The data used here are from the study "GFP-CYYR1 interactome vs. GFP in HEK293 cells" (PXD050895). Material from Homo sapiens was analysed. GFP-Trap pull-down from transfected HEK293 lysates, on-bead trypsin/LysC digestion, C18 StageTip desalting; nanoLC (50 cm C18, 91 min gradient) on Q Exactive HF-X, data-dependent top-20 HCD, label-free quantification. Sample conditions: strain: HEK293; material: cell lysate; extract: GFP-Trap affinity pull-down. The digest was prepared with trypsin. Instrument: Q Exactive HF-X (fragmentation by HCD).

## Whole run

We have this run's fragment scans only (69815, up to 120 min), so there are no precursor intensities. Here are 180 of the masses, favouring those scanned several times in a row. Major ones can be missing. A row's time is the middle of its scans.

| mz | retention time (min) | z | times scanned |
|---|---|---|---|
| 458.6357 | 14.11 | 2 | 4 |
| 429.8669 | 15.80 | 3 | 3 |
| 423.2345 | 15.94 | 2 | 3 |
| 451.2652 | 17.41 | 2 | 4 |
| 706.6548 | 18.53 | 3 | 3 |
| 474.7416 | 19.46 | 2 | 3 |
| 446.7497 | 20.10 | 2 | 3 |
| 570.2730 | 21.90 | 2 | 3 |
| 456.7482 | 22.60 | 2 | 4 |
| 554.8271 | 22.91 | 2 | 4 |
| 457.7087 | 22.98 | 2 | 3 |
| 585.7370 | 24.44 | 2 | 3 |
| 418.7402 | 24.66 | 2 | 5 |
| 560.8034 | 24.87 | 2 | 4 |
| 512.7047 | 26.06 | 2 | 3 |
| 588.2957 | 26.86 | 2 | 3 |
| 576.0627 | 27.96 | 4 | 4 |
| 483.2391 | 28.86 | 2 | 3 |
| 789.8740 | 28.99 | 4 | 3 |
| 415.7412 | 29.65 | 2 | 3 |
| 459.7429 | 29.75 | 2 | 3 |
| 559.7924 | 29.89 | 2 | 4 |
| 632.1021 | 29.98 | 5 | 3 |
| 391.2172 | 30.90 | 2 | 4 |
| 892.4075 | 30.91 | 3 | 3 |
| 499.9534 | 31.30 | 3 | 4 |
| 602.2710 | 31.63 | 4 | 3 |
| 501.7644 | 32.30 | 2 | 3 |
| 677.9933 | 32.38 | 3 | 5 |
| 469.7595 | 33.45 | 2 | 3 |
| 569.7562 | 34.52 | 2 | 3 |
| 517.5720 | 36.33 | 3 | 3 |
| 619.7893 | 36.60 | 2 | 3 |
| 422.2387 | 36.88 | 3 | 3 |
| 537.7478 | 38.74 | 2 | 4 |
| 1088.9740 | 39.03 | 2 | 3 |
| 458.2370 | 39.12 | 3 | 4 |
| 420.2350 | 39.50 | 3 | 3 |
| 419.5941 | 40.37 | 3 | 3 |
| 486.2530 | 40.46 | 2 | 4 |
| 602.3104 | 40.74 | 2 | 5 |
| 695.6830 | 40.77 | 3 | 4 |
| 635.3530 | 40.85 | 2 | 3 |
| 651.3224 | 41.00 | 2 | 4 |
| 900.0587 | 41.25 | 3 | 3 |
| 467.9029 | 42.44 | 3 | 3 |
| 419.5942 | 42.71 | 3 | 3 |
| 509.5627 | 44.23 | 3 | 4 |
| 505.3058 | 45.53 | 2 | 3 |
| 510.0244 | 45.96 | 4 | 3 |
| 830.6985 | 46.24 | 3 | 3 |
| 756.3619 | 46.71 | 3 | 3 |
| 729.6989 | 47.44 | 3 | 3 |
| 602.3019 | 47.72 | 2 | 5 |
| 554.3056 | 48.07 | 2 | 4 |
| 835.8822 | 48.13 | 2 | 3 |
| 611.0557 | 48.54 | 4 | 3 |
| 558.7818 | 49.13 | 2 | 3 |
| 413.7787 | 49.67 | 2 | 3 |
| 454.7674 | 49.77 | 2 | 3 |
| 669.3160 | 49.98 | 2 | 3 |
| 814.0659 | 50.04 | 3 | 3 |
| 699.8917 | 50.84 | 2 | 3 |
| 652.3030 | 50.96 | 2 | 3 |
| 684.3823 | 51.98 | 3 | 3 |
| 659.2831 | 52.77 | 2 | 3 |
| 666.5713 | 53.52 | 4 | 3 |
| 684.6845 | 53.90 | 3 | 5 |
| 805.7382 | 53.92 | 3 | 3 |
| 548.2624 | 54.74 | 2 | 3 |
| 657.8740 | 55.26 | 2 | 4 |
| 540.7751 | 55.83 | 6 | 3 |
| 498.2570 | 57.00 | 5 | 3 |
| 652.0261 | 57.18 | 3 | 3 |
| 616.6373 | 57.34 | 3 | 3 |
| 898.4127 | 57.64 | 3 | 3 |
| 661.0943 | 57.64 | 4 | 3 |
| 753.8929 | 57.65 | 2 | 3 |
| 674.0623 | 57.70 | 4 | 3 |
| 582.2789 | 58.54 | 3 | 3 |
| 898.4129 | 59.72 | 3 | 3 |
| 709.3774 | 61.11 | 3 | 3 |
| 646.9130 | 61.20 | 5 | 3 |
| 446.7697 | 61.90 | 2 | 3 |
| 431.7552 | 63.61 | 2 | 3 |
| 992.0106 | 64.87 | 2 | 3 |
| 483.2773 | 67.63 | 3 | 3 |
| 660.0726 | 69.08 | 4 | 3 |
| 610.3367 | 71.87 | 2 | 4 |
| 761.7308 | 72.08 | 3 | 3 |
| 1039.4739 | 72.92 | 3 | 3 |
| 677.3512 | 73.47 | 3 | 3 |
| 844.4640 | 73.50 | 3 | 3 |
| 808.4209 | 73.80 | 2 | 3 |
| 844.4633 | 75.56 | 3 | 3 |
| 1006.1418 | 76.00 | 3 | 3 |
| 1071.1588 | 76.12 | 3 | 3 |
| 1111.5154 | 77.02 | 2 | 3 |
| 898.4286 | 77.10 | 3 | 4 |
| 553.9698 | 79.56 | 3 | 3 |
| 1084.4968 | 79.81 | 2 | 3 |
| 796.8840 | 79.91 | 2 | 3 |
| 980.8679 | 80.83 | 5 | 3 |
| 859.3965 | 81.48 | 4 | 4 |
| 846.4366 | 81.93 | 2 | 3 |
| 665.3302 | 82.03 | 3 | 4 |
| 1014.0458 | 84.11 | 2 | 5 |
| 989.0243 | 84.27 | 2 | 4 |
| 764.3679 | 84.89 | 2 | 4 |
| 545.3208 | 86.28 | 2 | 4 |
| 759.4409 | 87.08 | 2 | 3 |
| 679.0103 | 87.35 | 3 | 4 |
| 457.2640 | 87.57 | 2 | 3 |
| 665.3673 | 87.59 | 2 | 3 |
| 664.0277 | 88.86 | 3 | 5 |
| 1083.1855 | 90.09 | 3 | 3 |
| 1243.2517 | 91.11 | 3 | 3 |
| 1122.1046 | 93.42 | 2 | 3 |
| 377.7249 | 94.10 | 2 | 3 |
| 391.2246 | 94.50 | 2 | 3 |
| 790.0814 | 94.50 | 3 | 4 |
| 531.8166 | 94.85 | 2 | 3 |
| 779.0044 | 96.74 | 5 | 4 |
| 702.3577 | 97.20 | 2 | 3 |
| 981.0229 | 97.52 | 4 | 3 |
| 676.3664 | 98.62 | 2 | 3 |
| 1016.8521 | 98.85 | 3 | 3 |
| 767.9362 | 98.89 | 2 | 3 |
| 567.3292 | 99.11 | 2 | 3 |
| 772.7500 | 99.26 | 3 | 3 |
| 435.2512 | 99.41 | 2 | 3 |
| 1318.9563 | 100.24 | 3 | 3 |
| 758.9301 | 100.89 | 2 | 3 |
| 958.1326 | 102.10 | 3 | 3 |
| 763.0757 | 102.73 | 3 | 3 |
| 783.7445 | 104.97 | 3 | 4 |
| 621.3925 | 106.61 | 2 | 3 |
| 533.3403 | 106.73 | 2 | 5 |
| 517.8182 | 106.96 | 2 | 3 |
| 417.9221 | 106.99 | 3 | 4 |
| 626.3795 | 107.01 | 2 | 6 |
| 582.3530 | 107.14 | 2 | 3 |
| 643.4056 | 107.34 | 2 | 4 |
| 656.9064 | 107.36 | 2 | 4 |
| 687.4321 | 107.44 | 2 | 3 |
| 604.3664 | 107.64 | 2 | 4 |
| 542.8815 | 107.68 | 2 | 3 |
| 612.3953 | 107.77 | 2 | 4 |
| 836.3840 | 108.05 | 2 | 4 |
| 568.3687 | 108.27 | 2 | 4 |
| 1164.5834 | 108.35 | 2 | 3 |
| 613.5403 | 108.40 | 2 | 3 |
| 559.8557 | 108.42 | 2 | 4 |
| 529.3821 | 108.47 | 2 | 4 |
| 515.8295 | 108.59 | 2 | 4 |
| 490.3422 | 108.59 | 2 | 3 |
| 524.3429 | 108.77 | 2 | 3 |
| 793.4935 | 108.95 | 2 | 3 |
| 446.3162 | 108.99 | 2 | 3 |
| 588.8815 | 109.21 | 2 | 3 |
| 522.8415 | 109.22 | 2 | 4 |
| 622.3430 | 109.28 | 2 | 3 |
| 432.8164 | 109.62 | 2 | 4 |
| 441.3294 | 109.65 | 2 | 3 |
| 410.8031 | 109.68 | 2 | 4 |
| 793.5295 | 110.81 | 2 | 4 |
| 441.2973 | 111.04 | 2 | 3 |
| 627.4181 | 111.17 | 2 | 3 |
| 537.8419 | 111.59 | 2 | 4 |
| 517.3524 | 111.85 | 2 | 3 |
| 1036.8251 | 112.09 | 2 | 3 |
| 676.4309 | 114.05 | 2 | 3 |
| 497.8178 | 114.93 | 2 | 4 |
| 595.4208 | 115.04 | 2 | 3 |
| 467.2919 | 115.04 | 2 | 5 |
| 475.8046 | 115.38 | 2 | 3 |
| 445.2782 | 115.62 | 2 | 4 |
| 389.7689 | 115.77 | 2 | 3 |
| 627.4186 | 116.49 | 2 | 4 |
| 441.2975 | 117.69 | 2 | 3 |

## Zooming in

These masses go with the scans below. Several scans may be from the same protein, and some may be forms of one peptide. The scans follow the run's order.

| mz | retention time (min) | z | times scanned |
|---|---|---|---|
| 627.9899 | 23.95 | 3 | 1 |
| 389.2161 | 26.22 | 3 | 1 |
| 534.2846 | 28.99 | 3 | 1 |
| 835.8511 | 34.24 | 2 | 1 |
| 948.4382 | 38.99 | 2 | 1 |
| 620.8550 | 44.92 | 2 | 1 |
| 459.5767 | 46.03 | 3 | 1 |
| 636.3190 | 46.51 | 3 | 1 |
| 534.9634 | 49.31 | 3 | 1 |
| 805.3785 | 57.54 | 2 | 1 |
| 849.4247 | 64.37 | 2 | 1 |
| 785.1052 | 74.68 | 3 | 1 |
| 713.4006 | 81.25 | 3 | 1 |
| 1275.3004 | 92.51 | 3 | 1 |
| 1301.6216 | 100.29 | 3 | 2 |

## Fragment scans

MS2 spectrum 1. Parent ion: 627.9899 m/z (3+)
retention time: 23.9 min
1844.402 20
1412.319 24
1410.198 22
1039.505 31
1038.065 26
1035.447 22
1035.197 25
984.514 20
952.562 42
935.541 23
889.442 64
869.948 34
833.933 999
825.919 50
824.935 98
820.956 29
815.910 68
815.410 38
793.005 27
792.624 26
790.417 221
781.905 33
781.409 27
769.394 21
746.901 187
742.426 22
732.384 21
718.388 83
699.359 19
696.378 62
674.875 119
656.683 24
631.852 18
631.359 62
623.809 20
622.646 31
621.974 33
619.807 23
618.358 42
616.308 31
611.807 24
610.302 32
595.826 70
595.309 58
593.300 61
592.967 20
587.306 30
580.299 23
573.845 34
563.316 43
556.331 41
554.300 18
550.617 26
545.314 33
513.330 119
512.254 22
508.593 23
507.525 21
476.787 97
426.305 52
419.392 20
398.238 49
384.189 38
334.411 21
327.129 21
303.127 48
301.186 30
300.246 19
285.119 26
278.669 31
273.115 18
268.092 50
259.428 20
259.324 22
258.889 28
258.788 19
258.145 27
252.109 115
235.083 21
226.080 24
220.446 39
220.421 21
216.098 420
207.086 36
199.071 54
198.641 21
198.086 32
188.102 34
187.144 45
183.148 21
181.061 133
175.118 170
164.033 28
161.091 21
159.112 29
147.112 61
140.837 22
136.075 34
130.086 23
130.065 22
ID: SQSSGSSATHPISVPGARR (99%)
Protein: Insulin receptor substrate 2 (IRS2, Q9Y4H2)
Interpreted peaks: 175.12 y(1); 556.33 y(5); 278.67 y(5)^2+; 742.43 y(7); 952.56 y(9); 476.79 y(9)^2+; 545.31 y(10)^2+; 631.36 y(12)^2+; 674.88 y(13)^2+; 718.39 y(14)^2+; 746.90 y(15)^2+; 790.42 y(16)^2+; 833.93 y(17)^2+; 216.10 b(2); 303.13 b(3); 935.54 y(9)-NH3; 781.41 y(16)-H2O^2+; 781.91 y(16)-NH3^2+; 824.94 y(17)-H2O^2+; 889.44 y(18)-NH3^2+; 198.09 b(2)-H2O; 199.07 b(2)-NH3; 285.12 b(3)-H2O; 188.10 a(2)

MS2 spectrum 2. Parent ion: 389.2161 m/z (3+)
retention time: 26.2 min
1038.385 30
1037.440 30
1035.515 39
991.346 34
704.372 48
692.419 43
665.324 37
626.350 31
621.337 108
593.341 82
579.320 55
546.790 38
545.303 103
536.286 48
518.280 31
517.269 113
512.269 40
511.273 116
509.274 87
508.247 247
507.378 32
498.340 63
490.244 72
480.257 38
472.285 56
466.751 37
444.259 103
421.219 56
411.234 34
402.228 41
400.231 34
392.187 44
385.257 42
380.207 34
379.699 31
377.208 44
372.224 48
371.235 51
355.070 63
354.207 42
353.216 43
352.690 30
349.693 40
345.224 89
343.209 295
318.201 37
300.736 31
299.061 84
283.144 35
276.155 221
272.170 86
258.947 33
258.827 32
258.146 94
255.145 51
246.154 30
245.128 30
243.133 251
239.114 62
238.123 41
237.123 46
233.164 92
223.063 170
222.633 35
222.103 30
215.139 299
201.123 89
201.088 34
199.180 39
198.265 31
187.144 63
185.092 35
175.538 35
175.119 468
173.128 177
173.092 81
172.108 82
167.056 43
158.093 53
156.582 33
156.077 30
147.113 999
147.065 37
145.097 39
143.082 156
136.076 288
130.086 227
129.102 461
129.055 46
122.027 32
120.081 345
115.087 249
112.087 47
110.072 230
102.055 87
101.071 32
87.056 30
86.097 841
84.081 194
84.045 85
ID: RTYSLTTPAR (99%)
Protein: Insulin receptor substrate 2 (IRS2, Q9Y4H2)
Interpreted peaks: 175.12 y(1); 246.15 y(2); 343.21 y(3); 172.11 y(3)^2+; 444.26 y(4); 222.63 y(4)^2+; 545.30 y(5); 421.22 b(3); 508.25 b(4); 621.34 b(5); 158.09 y(1)-NH3; 490.24 b(4)-H2O; 704.37 b(6)-H2O; 352.69 b(6)-H2O^2+; 480.26 a(4); 593.34 a(5); 86.10 L/I immonium; 112.09 R-NH3 immonium; 136.08 Y immonium

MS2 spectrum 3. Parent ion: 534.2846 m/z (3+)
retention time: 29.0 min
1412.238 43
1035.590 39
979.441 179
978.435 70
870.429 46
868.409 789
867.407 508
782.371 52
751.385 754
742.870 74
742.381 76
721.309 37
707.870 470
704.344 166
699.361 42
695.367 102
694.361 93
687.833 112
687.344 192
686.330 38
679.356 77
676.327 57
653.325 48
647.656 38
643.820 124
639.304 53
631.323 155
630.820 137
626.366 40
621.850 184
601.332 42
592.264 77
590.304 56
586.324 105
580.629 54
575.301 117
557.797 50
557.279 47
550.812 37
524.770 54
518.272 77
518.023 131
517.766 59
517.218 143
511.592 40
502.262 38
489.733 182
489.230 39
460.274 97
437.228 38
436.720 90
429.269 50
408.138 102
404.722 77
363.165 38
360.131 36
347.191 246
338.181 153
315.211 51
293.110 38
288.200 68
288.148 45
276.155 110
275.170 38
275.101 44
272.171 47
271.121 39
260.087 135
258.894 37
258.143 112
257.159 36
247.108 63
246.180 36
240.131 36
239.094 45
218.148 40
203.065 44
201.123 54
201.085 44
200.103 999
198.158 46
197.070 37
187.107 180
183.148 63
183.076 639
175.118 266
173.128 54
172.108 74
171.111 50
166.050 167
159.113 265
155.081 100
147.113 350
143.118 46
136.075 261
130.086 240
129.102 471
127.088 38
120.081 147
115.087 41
ID: VSGDAAQDLDRGLRK (99%)
Protein: Insulin receptor substrate 2 (IRS2, Q9Y4H2)
Interpreted peaks: 147.11 y(1); 315.21 y(5)^2+; 429.27 y(7)^2+; 550.81 y(9)^2+; 586.32 y(10)^2+; 621.85 y(11)^2+; 679.36 y(12)^2+; 707.87 y(13)^2+; 751.39 y(14)^2+; 187.11 b(2); 129.10 y(1)-H2O; 130.09 y(1)-NH3; 699.36 y(13)-NH3^2+; 742.38 y(14)-H2O^2+; 742.87 y(14)-NH3^2+; 159.11 a(2); 260.09 int SGD

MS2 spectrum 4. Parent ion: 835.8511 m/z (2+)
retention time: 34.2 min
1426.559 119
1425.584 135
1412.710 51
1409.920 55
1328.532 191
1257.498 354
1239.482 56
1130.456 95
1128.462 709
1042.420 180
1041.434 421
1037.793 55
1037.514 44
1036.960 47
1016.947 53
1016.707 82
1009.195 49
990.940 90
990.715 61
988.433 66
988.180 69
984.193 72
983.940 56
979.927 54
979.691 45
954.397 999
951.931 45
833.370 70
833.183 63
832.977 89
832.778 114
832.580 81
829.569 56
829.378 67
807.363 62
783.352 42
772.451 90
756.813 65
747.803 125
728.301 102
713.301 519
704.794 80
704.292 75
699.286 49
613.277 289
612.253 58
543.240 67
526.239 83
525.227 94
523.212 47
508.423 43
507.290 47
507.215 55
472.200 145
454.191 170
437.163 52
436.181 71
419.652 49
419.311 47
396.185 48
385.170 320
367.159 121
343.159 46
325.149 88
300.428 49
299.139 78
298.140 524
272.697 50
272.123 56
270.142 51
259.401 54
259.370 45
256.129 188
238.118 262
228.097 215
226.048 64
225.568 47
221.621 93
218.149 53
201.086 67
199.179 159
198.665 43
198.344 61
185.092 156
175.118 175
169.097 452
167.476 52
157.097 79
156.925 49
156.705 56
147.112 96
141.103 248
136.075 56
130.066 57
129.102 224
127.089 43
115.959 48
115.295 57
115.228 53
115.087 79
ID: ASSPAESSPEDSGYMR (99%)
Protein: Insulin receptor substrate 2 (IRS2, Q9Y4H2)
Interpreted peaks: 175.12 y(1); 526.24 y(4); 613.28 y(5); 728.30 y(6); 954.40 y(8); 1041.43 y(9); 1128.46 y(10); 1257.50 y(11); 1328.53 y(12); 1425.58 y(13); 713.30 y(13)^2+; 756.81 y(14)^2+; 343.16 b(4); 543.24 b(6); 1239.48 y(11)-H2O; 704.29 y(13)-H2O^2+; 704.79 y(13)-NH3^2+; 747.80 y(14)-H2O^2+; 228.10 b(3)-H2O; 325.15 b(4)-H2O; 396.19 b(5)-H2O; 525.23 b(6)-H2O; 612.25 b(7)-H2O; 699.29 b(8)-H2O; 141.10 int PA-CO; 157.10 int SP-CO; 169.10 int PA; 185.09 int SP; 201.09 int AE; 238.12 int SPA-H2O; 256.13 int SPA; 272.12 int SSP; 298.14 int PAE; 385.17 int SPAE; 472.20 int PAESS; 136.08 Y immonium

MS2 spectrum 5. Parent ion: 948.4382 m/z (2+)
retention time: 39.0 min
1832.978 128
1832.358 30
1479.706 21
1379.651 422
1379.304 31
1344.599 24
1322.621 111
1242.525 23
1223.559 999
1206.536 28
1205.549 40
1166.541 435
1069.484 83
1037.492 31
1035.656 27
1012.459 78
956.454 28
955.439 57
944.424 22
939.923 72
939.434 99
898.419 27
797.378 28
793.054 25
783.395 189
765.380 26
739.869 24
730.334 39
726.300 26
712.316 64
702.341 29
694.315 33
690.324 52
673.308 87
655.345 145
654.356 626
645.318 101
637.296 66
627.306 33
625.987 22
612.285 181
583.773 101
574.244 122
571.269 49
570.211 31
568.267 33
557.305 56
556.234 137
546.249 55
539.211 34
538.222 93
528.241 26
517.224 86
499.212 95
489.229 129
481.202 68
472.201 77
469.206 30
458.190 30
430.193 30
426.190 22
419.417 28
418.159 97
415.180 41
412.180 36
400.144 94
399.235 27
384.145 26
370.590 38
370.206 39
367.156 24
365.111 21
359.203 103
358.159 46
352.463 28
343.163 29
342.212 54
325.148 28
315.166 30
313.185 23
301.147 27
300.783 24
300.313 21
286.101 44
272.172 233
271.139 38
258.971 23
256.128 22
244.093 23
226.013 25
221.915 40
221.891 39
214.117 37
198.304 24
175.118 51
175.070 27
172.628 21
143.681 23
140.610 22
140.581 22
ID: SSEGGVGVGPGGGDEPPTSPR (99%)
Protein: Insulin receptor substrate 2 (IRS2, Q9Y4H2)
Interpreted peaks: 175.12 y(1); 272.17 y(2); 359.20 y(3); 557.31 y(5); 654.36 y(6); 783.40 y(7); 898.42 y(8); 955.44 y(9); 1012.46 y(10); 1069.48 y(11); 1166.54 y(12); 583.77 y(12)^2+; 1223.56 y(13); 612.29 y(13)^2+; 1322.62 y(14); 1379.65 y(15); 690.32 y(15)^2+; 739.87 y(16)^2+; 175.07 b(2); 418.16 b(5); 517.22 b(6); 574.24 b(7); 673.31 b(8); 730.33 b(9); 1242.53 b(15); 765.38 y(7)-H2O; 1205.55 y(13)-H2O; 1206.54 y(13)-NH3; 286.10 b(3)-H2O; 400.14 b(5)-H2O; 499.21 b(6)-H2O; 556.23 b(7)-H2O; 712.32 b(9)-H2O; 489.23 a(6); 546.25 a(7); 645.32 a(8); 702.34 a(9); 939.43 precursor-H2O^2+; 939.92 precursor-NH3^2+; 214.12 int GGV; 244.09 int EGG; 271.14 int GGVG; 313.19 int GVGV

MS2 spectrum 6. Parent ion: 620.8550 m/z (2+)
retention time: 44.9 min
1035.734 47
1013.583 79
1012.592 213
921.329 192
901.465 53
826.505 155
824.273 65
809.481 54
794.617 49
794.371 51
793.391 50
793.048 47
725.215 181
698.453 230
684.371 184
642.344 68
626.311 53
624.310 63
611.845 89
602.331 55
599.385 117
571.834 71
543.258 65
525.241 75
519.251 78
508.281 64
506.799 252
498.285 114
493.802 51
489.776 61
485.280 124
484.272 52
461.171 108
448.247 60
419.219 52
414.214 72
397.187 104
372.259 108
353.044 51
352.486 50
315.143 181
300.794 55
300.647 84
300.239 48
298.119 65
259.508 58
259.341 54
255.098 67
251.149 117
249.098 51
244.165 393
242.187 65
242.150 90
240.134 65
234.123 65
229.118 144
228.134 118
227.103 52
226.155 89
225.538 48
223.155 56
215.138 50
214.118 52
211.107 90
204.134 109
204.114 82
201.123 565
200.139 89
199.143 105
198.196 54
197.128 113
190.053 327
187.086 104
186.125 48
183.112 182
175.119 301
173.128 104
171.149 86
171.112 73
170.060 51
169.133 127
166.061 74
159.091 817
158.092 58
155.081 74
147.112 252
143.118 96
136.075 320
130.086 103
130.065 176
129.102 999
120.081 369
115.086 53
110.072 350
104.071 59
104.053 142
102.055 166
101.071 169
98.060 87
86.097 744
ID: EVWQVNLKPK (99%)
Protein: Insulin receptor substrate 2 (IRS2, Q9Y4H2)
Interpreted peaks: 147.11 y(1); 244.17 y(2); 372.26 y(3); 599.39 y(5); 698.45 y(6); 826.51 y(7); 1012.59 y(8); 506.80 y(8)^2+; 229.12 b(2); 543.26 b(4); 129.10 y(1)-H2O; 130.09 y(1)-NH3; 226.16 y(2)-H2O; 809.48 y(7)-NH3; 498.29 y(8)-NH3^2+; 211.11 b(2)-H2O; 397.19 b(3)-H2O; 525.24 b(4)-H2O; 624.31 b(5)-H2O; 102.06 a(1); 201.12 a(2); 611.85 precursor-H2O^2+; 414.21 int VWQ; 86.10 L/I immonium; 101.07 Q immonium; 159.09 W immonium

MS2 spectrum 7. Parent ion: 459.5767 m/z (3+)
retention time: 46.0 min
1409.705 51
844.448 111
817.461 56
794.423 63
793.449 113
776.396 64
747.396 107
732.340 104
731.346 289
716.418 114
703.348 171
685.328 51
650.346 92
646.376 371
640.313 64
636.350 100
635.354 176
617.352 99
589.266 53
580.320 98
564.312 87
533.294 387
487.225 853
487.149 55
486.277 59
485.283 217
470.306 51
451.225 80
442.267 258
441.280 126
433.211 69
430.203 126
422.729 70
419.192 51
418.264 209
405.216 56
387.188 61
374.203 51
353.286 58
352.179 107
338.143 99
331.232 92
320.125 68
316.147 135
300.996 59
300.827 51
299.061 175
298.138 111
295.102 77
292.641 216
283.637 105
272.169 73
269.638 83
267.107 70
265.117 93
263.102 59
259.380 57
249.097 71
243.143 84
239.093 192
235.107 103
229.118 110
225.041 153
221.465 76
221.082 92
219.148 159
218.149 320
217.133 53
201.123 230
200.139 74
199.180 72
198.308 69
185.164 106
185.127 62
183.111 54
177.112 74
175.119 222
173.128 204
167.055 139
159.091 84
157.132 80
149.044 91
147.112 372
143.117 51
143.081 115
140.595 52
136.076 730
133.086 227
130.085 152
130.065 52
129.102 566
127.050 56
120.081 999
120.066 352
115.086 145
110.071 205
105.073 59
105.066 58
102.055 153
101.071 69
ID: TRGDGPFLDSLAK (99%)
Protein: Arpin (ARPIN, Q7Z6K5)
Interpreted peaks: 147.11 y(1); 218.15 y(2); 331.23 y(3); 418.26 y(4); 533.29 y(5); 646.38 y(6); 793.45 y(7); 430.20 b(4); 487.23 b(5); 292.64 b(6)^2+; 731.35 b(7); 129.10 y(1)-H2O; 130.09 y(1)-NH3; 200.14 y(2)-H2O; 201.12 y(2)-NH3; 235.11 b(5)-H2O^2+; 283.64 b(6)-H2O^2+; 703.35 a(7); 298.14 int LDS-H2O; 316.15 int LDS; 387.19 int DSLA; 120.08 F immonium

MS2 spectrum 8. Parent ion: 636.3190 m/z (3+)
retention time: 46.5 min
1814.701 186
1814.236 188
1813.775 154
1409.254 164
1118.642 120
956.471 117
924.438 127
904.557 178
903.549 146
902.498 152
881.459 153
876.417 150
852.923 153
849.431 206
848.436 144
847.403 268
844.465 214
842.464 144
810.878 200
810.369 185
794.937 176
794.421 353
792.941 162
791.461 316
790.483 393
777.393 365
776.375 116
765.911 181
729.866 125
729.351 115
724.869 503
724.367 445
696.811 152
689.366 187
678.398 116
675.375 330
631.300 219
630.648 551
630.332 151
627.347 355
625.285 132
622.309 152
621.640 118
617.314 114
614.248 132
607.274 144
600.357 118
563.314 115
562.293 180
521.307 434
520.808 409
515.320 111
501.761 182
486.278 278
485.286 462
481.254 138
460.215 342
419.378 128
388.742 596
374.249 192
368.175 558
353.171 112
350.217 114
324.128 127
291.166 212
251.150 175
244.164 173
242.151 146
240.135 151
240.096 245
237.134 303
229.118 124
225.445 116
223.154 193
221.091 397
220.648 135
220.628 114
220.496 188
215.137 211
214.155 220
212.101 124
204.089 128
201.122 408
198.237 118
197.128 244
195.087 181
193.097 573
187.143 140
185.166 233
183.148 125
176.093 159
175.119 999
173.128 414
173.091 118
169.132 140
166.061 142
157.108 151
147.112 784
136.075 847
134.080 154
ID: RSTDFTSRDYYINIR (99%)
Protein: ATP-dependent RNA helicase DHX15 (DHX15, O43143)
Interpreted peaks: 175.12 y(1); 515.32 y(4); 678.40 y(5); 956.47 y(7); 724.37 y(11)^2+; 460.22 b(4); 607.27 b(5); 696.81 b(11)^2+; 810.37 b(13)^2+; 157.11 y(1)-H2O; 630.65 precursor-NH3^3+; 136.08 Y immonium; 724.87 y(11)^2+ 13C; 810.88 b(13)^2+ 13C

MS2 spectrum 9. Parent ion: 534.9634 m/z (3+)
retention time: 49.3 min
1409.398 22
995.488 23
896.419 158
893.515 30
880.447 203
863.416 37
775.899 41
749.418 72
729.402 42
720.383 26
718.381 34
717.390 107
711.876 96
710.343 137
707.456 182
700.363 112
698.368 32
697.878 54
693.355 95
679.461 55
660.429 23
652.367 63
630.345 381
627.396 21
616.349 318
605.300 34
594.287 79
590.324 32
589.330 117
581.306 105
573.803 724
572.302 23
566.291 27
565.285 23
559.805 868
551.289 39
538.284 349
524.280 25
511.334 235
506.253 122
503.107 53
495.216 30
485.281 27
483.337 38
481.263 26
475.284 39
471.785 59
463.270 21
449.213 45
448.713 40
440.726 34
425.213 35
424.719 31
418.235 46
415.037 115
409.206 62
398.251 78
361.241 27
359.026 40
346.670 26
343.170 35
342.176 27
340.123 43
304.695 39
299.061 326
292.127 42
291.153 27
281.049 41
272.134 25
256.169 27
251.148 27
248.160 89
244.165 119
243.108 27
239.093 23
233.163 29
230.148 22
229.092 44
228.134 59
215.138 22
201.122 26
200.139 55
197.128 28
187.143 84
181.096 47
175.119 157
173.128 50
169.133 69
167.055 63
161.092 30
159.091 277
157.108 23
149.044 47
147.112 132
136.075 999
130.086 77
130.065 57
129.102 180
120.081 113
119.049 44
ID: RLQLPVWEYKDR (99%)
Protein: ATP-dependent RNA helicase DHX15 (DHX15, O43143)
Interpreted peaks: 175.12 y(1); 418.24 y(3); 581.31 y(4); 291.15 y(4)^2+; 710.34 y(5); 896.42 y(6); 448.71 y(6)^2+; 995.49 y(7); 398.25 b(3); 511.33 b(4); 256.17 b(4)^2+; 304.70 b(5)^2+; 707.46 b(6); 157.11 y(1)-H2O; 272.13 y(2)-H2O; 346.67 y(5)-H2O^2+; 483.34 a(4); 679.46 a(6); 136.08 Y immonium; 159.09 W immonium; 449.21 y(6)^2+ 13C
Likely interfering peptide: RDAYVSRLNAIYQNNLTK, 4+, precursor 535.54. Ions: 147.11 y(1); 248.16 y(2); 343.17 b(3); 361.24 y(3); 475.28 y(4); 589.33 y(5); 605.30 b(5); 880.45 y(7)

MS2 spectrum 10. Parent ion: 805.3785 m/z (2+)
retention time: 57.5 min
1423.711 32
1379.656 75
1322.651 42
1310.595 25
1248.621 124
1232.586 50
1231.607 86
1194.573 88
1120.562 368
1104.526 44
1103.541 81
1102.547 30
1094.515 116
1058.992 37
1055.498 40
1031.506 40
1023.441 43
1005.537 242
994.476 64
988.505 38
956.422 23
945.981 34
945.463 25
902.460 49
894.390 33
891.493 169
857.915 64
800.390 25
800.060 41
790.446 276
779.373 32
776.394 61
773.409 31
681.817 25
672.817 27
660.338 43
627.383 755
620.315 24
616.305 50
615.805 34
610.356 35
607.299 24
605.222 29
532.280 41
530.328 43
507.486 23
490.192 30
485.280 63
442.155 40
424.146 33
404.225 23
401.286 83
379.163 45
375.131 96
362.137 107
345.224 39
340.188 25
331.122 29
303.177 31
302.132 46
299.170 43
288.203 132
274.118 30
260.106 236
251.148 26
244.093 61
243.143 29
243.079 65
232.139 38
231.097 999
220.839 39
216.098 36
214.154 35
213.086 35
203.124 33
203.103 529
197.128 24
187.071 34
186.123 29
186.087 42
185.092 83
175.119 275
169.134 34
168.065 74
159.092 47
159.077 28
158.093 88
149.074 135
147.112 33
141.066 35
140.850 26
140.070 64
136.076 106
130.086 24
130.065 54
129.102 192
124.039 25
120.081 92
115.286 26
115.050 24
ID: TEMQDNTYPEILR (99%)
Protein: ATP-dependent RNA helicase DHX15 (DHX15, O43143)
Interpreted peaks: 175.12 y(1); 288.20 y(2); 401.29 y(3); 530.33 y(4); 627.38 y(5); 790.45 y(6); 891.49 y(7); 1005.54 y(8); 1120.56 y(9); 1248.62 y(10); 1379.66 y(11); 231.10 b(2); 362.14 b(3); 490.19 b(4); 605.22 b(5); 158.09 y(1)-NH3; 610.36 y(5)-NH3; 988.51 y(8)-NH3; 1102.55 y(9)-H2O; 1103.54 y(9)-NH3; 615.81 y(10)-H2O^2+; 616.31 y(10)-NH3^2+; 681.82 y(11)-NH3^2+; 213.09 b(2)-H2O; 203.10 a(2); 216.10 int NT; 244.09 int QD; 260.11 int MQ; 331.12 int DNT; 340.19 int PEI; 375.13 int MQD; 379.16 int NTY; 136.08 Y immonium

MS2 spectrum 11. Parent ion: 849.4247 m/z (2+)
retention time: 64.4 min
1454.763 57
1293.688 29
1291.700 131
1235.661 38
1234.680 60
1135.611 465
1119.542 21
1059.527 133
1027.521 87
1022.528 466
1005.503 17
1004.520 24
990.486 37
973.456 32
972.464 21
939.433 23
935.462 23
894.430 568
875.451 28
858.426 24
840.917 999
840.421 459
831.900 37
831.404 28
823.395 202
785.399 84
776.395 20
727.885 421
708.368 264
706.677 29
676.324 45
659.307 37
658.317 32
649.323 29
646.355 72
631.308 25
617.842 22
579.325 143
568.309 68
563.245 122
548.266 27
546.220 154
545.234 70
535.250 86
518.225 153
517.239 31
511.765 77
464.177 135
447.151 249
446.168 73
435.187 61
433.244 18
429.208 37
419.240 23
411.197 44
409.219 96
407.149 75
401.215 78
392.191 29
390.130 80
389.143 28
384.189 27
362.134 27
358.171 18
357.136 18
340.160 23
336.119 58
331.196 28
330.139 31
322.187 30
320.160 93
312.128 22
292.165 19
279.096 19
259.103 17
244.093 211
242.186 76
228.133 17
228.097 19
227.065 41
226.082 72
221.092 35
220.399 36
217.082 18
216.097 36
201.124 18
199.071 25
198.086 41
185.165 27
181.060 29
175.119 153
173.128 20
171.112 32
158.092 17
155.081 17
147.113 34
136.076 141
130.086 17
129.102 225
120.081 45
ID: KGFAELQTDMTDLTK (90%)
Protein: Plexin-D1 (PLXND1, Q9Y4D7)
Interpreted peaks: 147.11 y(1); 708.37 y(6); 823.40 y(7); 646.36 b(6); 875.45 b(8); 990.49 b(9); 129.10 y(1)-H2O; 130.09 y(1)-NH3; 858.43 b(8)-NH3; 972.46 b(9)-H2O; 973.46 b(9)-NH3; 840.42 precursor-H2O^2+; 840.92 precursor-NH3^2+; 120.08 F immonium

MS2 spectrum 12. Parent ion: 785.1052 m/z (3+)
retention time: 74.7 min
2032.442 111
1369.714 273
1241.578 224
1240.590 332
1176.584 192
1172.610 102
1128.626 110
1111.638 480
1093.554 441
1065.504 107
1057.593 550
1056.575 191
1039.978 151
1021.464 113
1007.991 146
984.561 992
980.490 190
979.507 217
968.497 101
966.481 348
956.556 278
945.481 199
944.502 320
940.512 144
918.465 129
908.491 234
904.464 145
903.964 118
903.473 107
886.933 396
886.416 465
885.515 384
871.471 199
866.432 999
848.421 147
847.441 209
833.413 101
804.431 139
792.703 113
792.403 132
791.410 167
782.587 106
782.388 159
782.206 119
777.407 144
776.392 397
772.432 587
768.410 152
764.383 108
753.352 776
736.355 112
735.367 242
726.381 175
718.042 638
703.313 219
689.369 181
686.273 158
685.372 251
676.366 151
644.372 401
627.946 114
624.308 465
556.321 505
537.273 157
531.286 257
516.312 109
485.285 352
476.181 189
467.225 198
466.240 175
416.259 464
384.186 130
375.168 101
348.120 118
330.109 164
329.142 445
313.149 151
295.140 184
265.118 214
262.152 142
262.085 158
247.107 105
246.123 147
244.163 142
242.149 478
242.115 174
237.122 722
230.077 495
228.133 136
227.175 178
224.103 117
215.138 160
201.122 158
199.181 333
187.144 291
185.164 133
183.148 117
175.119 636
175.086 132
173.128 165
ID: LQFGRAPTLPGSAATLQLDGLAR (98%)
Protein: Mediator of RNA polymerase II transcription subunit 16 (MED16, Q9Y2X0)
Interpreted peaks: 175.12 y(1); 416.26 y(4); 531.29 y(5); 644.37 y(6); 772.43 y(7); 885.52 y(8); 1057.59 y(10); 1128.63 y(11); 685.37 y(14)^2+; 1056.58 y(21)^2+; 242.15 b(2); 871.47 b(8); 984.56 b(9); 676.37 y(14)-H2O^2+; 726.38 b(15)-NH3^2+; 224.10 int PGS-H2O; 242.12 int PGS; 313.15 int PGSA; 384.19 int PGSAA

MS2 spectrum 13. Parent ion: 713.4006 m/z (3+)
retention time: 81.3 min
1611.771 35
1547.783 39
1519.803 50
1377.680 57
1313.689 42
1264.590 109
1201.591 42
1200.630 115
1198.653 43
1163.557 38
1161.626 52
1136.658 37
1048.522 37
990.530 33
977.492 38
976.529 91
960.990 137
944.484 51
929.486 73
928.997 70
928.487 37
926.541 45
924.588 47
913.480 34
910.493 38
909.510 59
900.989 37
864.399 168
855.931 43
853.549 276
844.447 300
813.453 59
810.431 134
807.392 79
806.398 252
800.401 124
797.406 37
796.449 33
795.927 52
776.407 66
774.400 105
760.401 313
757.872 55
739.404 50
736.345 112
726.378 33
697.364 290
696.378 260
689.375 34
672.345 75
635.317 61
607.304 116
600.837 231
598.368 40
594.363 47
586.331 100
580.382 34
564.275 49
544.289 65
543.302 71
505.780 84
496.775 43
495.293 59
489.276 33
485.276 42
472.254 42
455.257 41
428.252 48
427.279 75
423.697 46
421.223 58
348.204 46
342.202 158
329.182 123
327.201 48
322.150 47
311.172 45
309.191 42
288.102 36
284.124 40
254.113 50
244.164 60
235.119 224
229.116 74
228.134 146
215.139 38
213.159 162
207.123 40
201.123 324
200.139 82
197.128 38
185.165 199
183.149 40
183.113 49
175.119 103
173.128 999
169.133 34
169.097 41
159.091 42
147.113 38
ID: [Acetyl]-ASEKPLAAVTCTAPVNIAVIK (90%)
Protein: Diphosphomevalonate decarboxylase (MVD, P53602)
Interpreted peaks: 147.11 y(1); 853.55 y(8); 427.28 y(8)^2+; 924.59 y(9); 739.40 b(7); 810.43 b(8); 909.51 b(9); 455.26 b(9)^2+; 505.78 b(10)^2+; 496.78 b(10)-H2O^2+
Likely interfering peptide: TVQVVPHITDAIQEWVM[Oxidation]R, 3+, precursor 713.37. Ions: 175.12 y(1); 201.12 b(2); 329.18 b(3); 421.22 y(3); 428.25 b(4); 607.30 y(4); 736.35 y(5); 864.40 y(6); 977.49 y(7); 1048.52 y(8); 1161.63 b(11); 1163.56 y(9); 1377.68 y(11)

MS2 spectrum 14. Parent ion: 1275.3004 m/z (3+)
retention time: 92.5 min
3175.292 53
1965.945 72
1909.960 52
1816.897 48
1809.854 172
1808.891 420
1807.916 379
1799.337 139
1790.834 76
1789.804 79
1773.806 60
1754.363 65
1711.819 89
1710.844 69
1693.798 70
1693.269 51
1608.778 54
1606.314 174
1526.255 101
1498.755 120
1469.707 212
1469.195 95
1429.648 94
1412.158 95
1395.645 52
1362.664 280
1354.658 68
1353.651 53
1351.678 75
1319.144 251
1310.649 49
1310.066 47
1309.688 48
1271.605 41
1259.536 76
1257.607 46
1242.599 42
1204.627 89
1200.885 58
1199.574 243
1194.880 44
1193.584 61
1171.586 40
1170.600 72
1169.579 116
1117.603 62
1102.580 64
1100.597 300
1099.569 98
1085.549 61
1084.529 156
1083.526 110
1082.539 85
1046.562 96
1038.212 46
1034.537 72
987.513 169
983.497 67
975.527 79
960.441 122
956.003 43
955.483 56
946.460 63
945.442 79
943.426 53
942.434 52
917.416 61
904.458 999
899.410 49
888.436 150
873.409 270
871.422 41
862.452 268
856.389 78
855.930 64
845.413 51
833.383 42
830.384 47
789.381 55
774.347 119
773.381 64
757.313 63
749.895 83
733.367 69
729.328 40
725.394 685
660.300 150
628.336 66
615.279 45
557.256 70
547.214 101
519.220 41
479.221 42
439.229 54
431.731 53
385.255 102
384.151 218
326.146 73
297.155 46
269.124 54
ID: LLPNGDYLN[Deamidated]VSPSDAVTTGTPPDFFSAALHPGGEPLR (95%)
Protein: Insulin receptor substrate 2 (IRS2, Q9Y4H2)
Interpreted peaks: 385.26 y(3); 628.34 y(6); 725.39 y(7); 862.45 y(8); 431.73 y(8)^2+; 975.53 y(9); 1046.56 y(10); 1117.60 y(11); 1204.63 y(12); 1498.76 y(14); 749.90 y(14)^2+; 1710.84 y(16); 855.93 y(16)^2+; 1807.92 y(17); 904.46 y(17)^2+; 1965.95 y(19); 983.50 y(19)^2+; 1084.53 y(21)^2+; 1169.58 y(23)^2+; 1319.14 y(26)^2+; 1362.66 y(27)^2+; 1469.71 y(29)^2+; 1526.26 y(30)^2+; 1693.80 y(33)^2+; 1799.34 y(35)^2+; 773.38 b(7); 845.41 y(8)-NH3; 1100.60 y(11)-NH3; 946.46 y(18)-NH3^2+; 1310.65 y(26)-NH3^2+; 1790.83 y(35)-NH3^2+; 1082.54 b(10)-H2O; 1083.53 b(10)-NH3; 1353.65 b(13)-H2O; 1354.66 b(13)-NH3; 1711.82 b(34)-NH3^2+; 1816.90 b(36)-NH3^2+; 269.12 int PNG; 384.15 int PNGD; 547.21 int PNGDY; 660.30 int PNGDYL

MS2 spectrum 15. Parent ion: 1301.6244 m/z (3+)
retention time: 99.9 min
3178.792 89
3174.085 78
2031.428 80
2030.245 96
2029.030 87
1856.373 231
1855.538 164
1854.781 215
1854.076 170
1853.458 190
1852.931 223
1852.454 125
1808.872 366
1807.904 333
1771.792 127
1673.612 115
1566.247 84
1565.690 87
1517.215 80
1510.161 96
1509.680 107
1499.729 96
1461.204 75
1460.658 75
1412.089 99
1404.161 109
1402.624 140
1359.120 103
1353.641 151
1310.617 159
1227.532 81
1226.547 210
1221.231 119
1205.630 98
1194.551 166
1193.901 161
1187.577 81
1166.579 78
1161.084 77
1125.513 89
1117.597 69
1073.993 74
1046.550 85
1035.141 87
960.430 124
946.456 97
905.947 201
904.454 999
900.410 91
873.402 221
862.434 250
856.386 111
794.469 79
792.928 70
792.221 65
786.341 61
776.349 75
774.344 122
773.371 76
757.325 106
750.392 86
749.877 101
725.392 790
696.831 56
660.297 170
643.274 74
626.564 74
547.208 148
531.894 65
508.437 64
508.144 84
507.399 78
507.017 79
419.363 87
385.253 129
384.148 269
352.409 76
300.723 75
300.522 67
ID: LLPNGDYLNVSPSDAVTTGT[Phospho]PPDFFSAALHPGGEPLR (40%); alternatively LLPNGDYLNVSPSDAVTT[Phospho]GTPPDFFSAALHPGGEPLR (30%); alternatively LLPNGDYLNVSPS[Phospho]DAVTTGTPPDFFSAALHPGGEPLR (5%)
The peaks do not settle the modification site.
Protein: Insulin receptor substrate 2 (IRS2, Q9Y4H2), if the peptide is right
Interpreted peaks under the best match: 385.25 y(3); 725.39 y(7); 862.43 y(8); 1046.55 y(10); 1117.60 y(11); 749.88 y(14)^2+; 1807.90 y(17); 904.45 y(17)^2+; 1073.99 y(20)^2+; 1310.62 y(25)^2+; 1359.12 y(26)^2+; 1402.62 y(27)^2+; 773.37 b(7); 1353.64 y(27)-H3PO4^2+; 1856.37 b(36)-NH3^2+; 384.15 int PNGD; 547.21 int PNGDY; 660.30 int PNGDYL

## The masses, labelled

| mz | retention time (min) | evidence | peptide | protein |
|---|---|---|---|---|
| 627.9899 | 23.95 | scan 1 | SQSSGSSATHPISVPGARR | IRS2 |
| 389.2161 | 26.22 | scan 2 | RTYSLTTPAR | IRS2 |
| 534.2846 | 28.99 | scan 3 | VSGDAAQDLDRGLRK | IRS2 |
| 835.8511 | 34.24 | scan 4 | ASSPAESSPEDSGYMR | IRS2 |
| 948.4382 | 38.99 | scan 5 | SSEGGVGVGPGGGDEPPTSPR | IRS2 |
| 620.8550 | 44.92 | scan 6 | EVWQVNLKPK | IRS2 |
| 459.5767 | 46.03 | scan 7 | TRGDGPFLDSLAK | ARPIN |
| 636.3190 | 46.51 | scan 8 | RSTDFTSRDYYINIR | DHX15 |
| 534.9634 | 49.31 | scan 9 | RLQLPVWEYKDR | DHX15 |
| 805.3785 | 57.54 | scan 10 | TEMQDNTYPEILR | DHX15 |
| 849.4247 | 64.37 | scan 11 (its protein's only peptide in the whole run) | KGFAELQTDMTDLTK | PLXND1 (rests on one peptide) |
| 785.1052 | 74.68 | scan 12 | LQFGRAPTLPGSAATLQLDGLAR | MED16 |
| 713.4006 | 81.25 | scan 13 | [Acetyl]-ASEKPLAAVTCTAPVNIAVIK | MVD |
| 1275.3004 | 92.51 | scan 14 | LLPNGDYLN[Deamidated]VSPSDAVTTGTPPDFFSAALHPGGEPLR | IRS2 |
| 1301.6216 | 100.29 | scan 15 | LLPNGDYLNVSPSDAVTTGT[Phospho]PPDFFSAALHPGGEPLR (only a guess) | IRS2, if the peptide is right |

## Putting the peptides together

- Scans 1, 2, 3, 4, 5, 6 and 14: 7 peptides of Insulin receptor substrate 2 (IRS2, Q9Y4H2). These scans cover residues 196-205, 306-324, 559-583, 729-744, 760-796 and 1185-1205 of its 1338 residues. Scan 15 may belong here too.
- Scans 8, 9 and 10: 3 peptides of ATP-dependent RNA helicase DHX15 (DHX15, O43143). These scans cover residues 134-145, 492-504 and 676-690 of its 795 residues.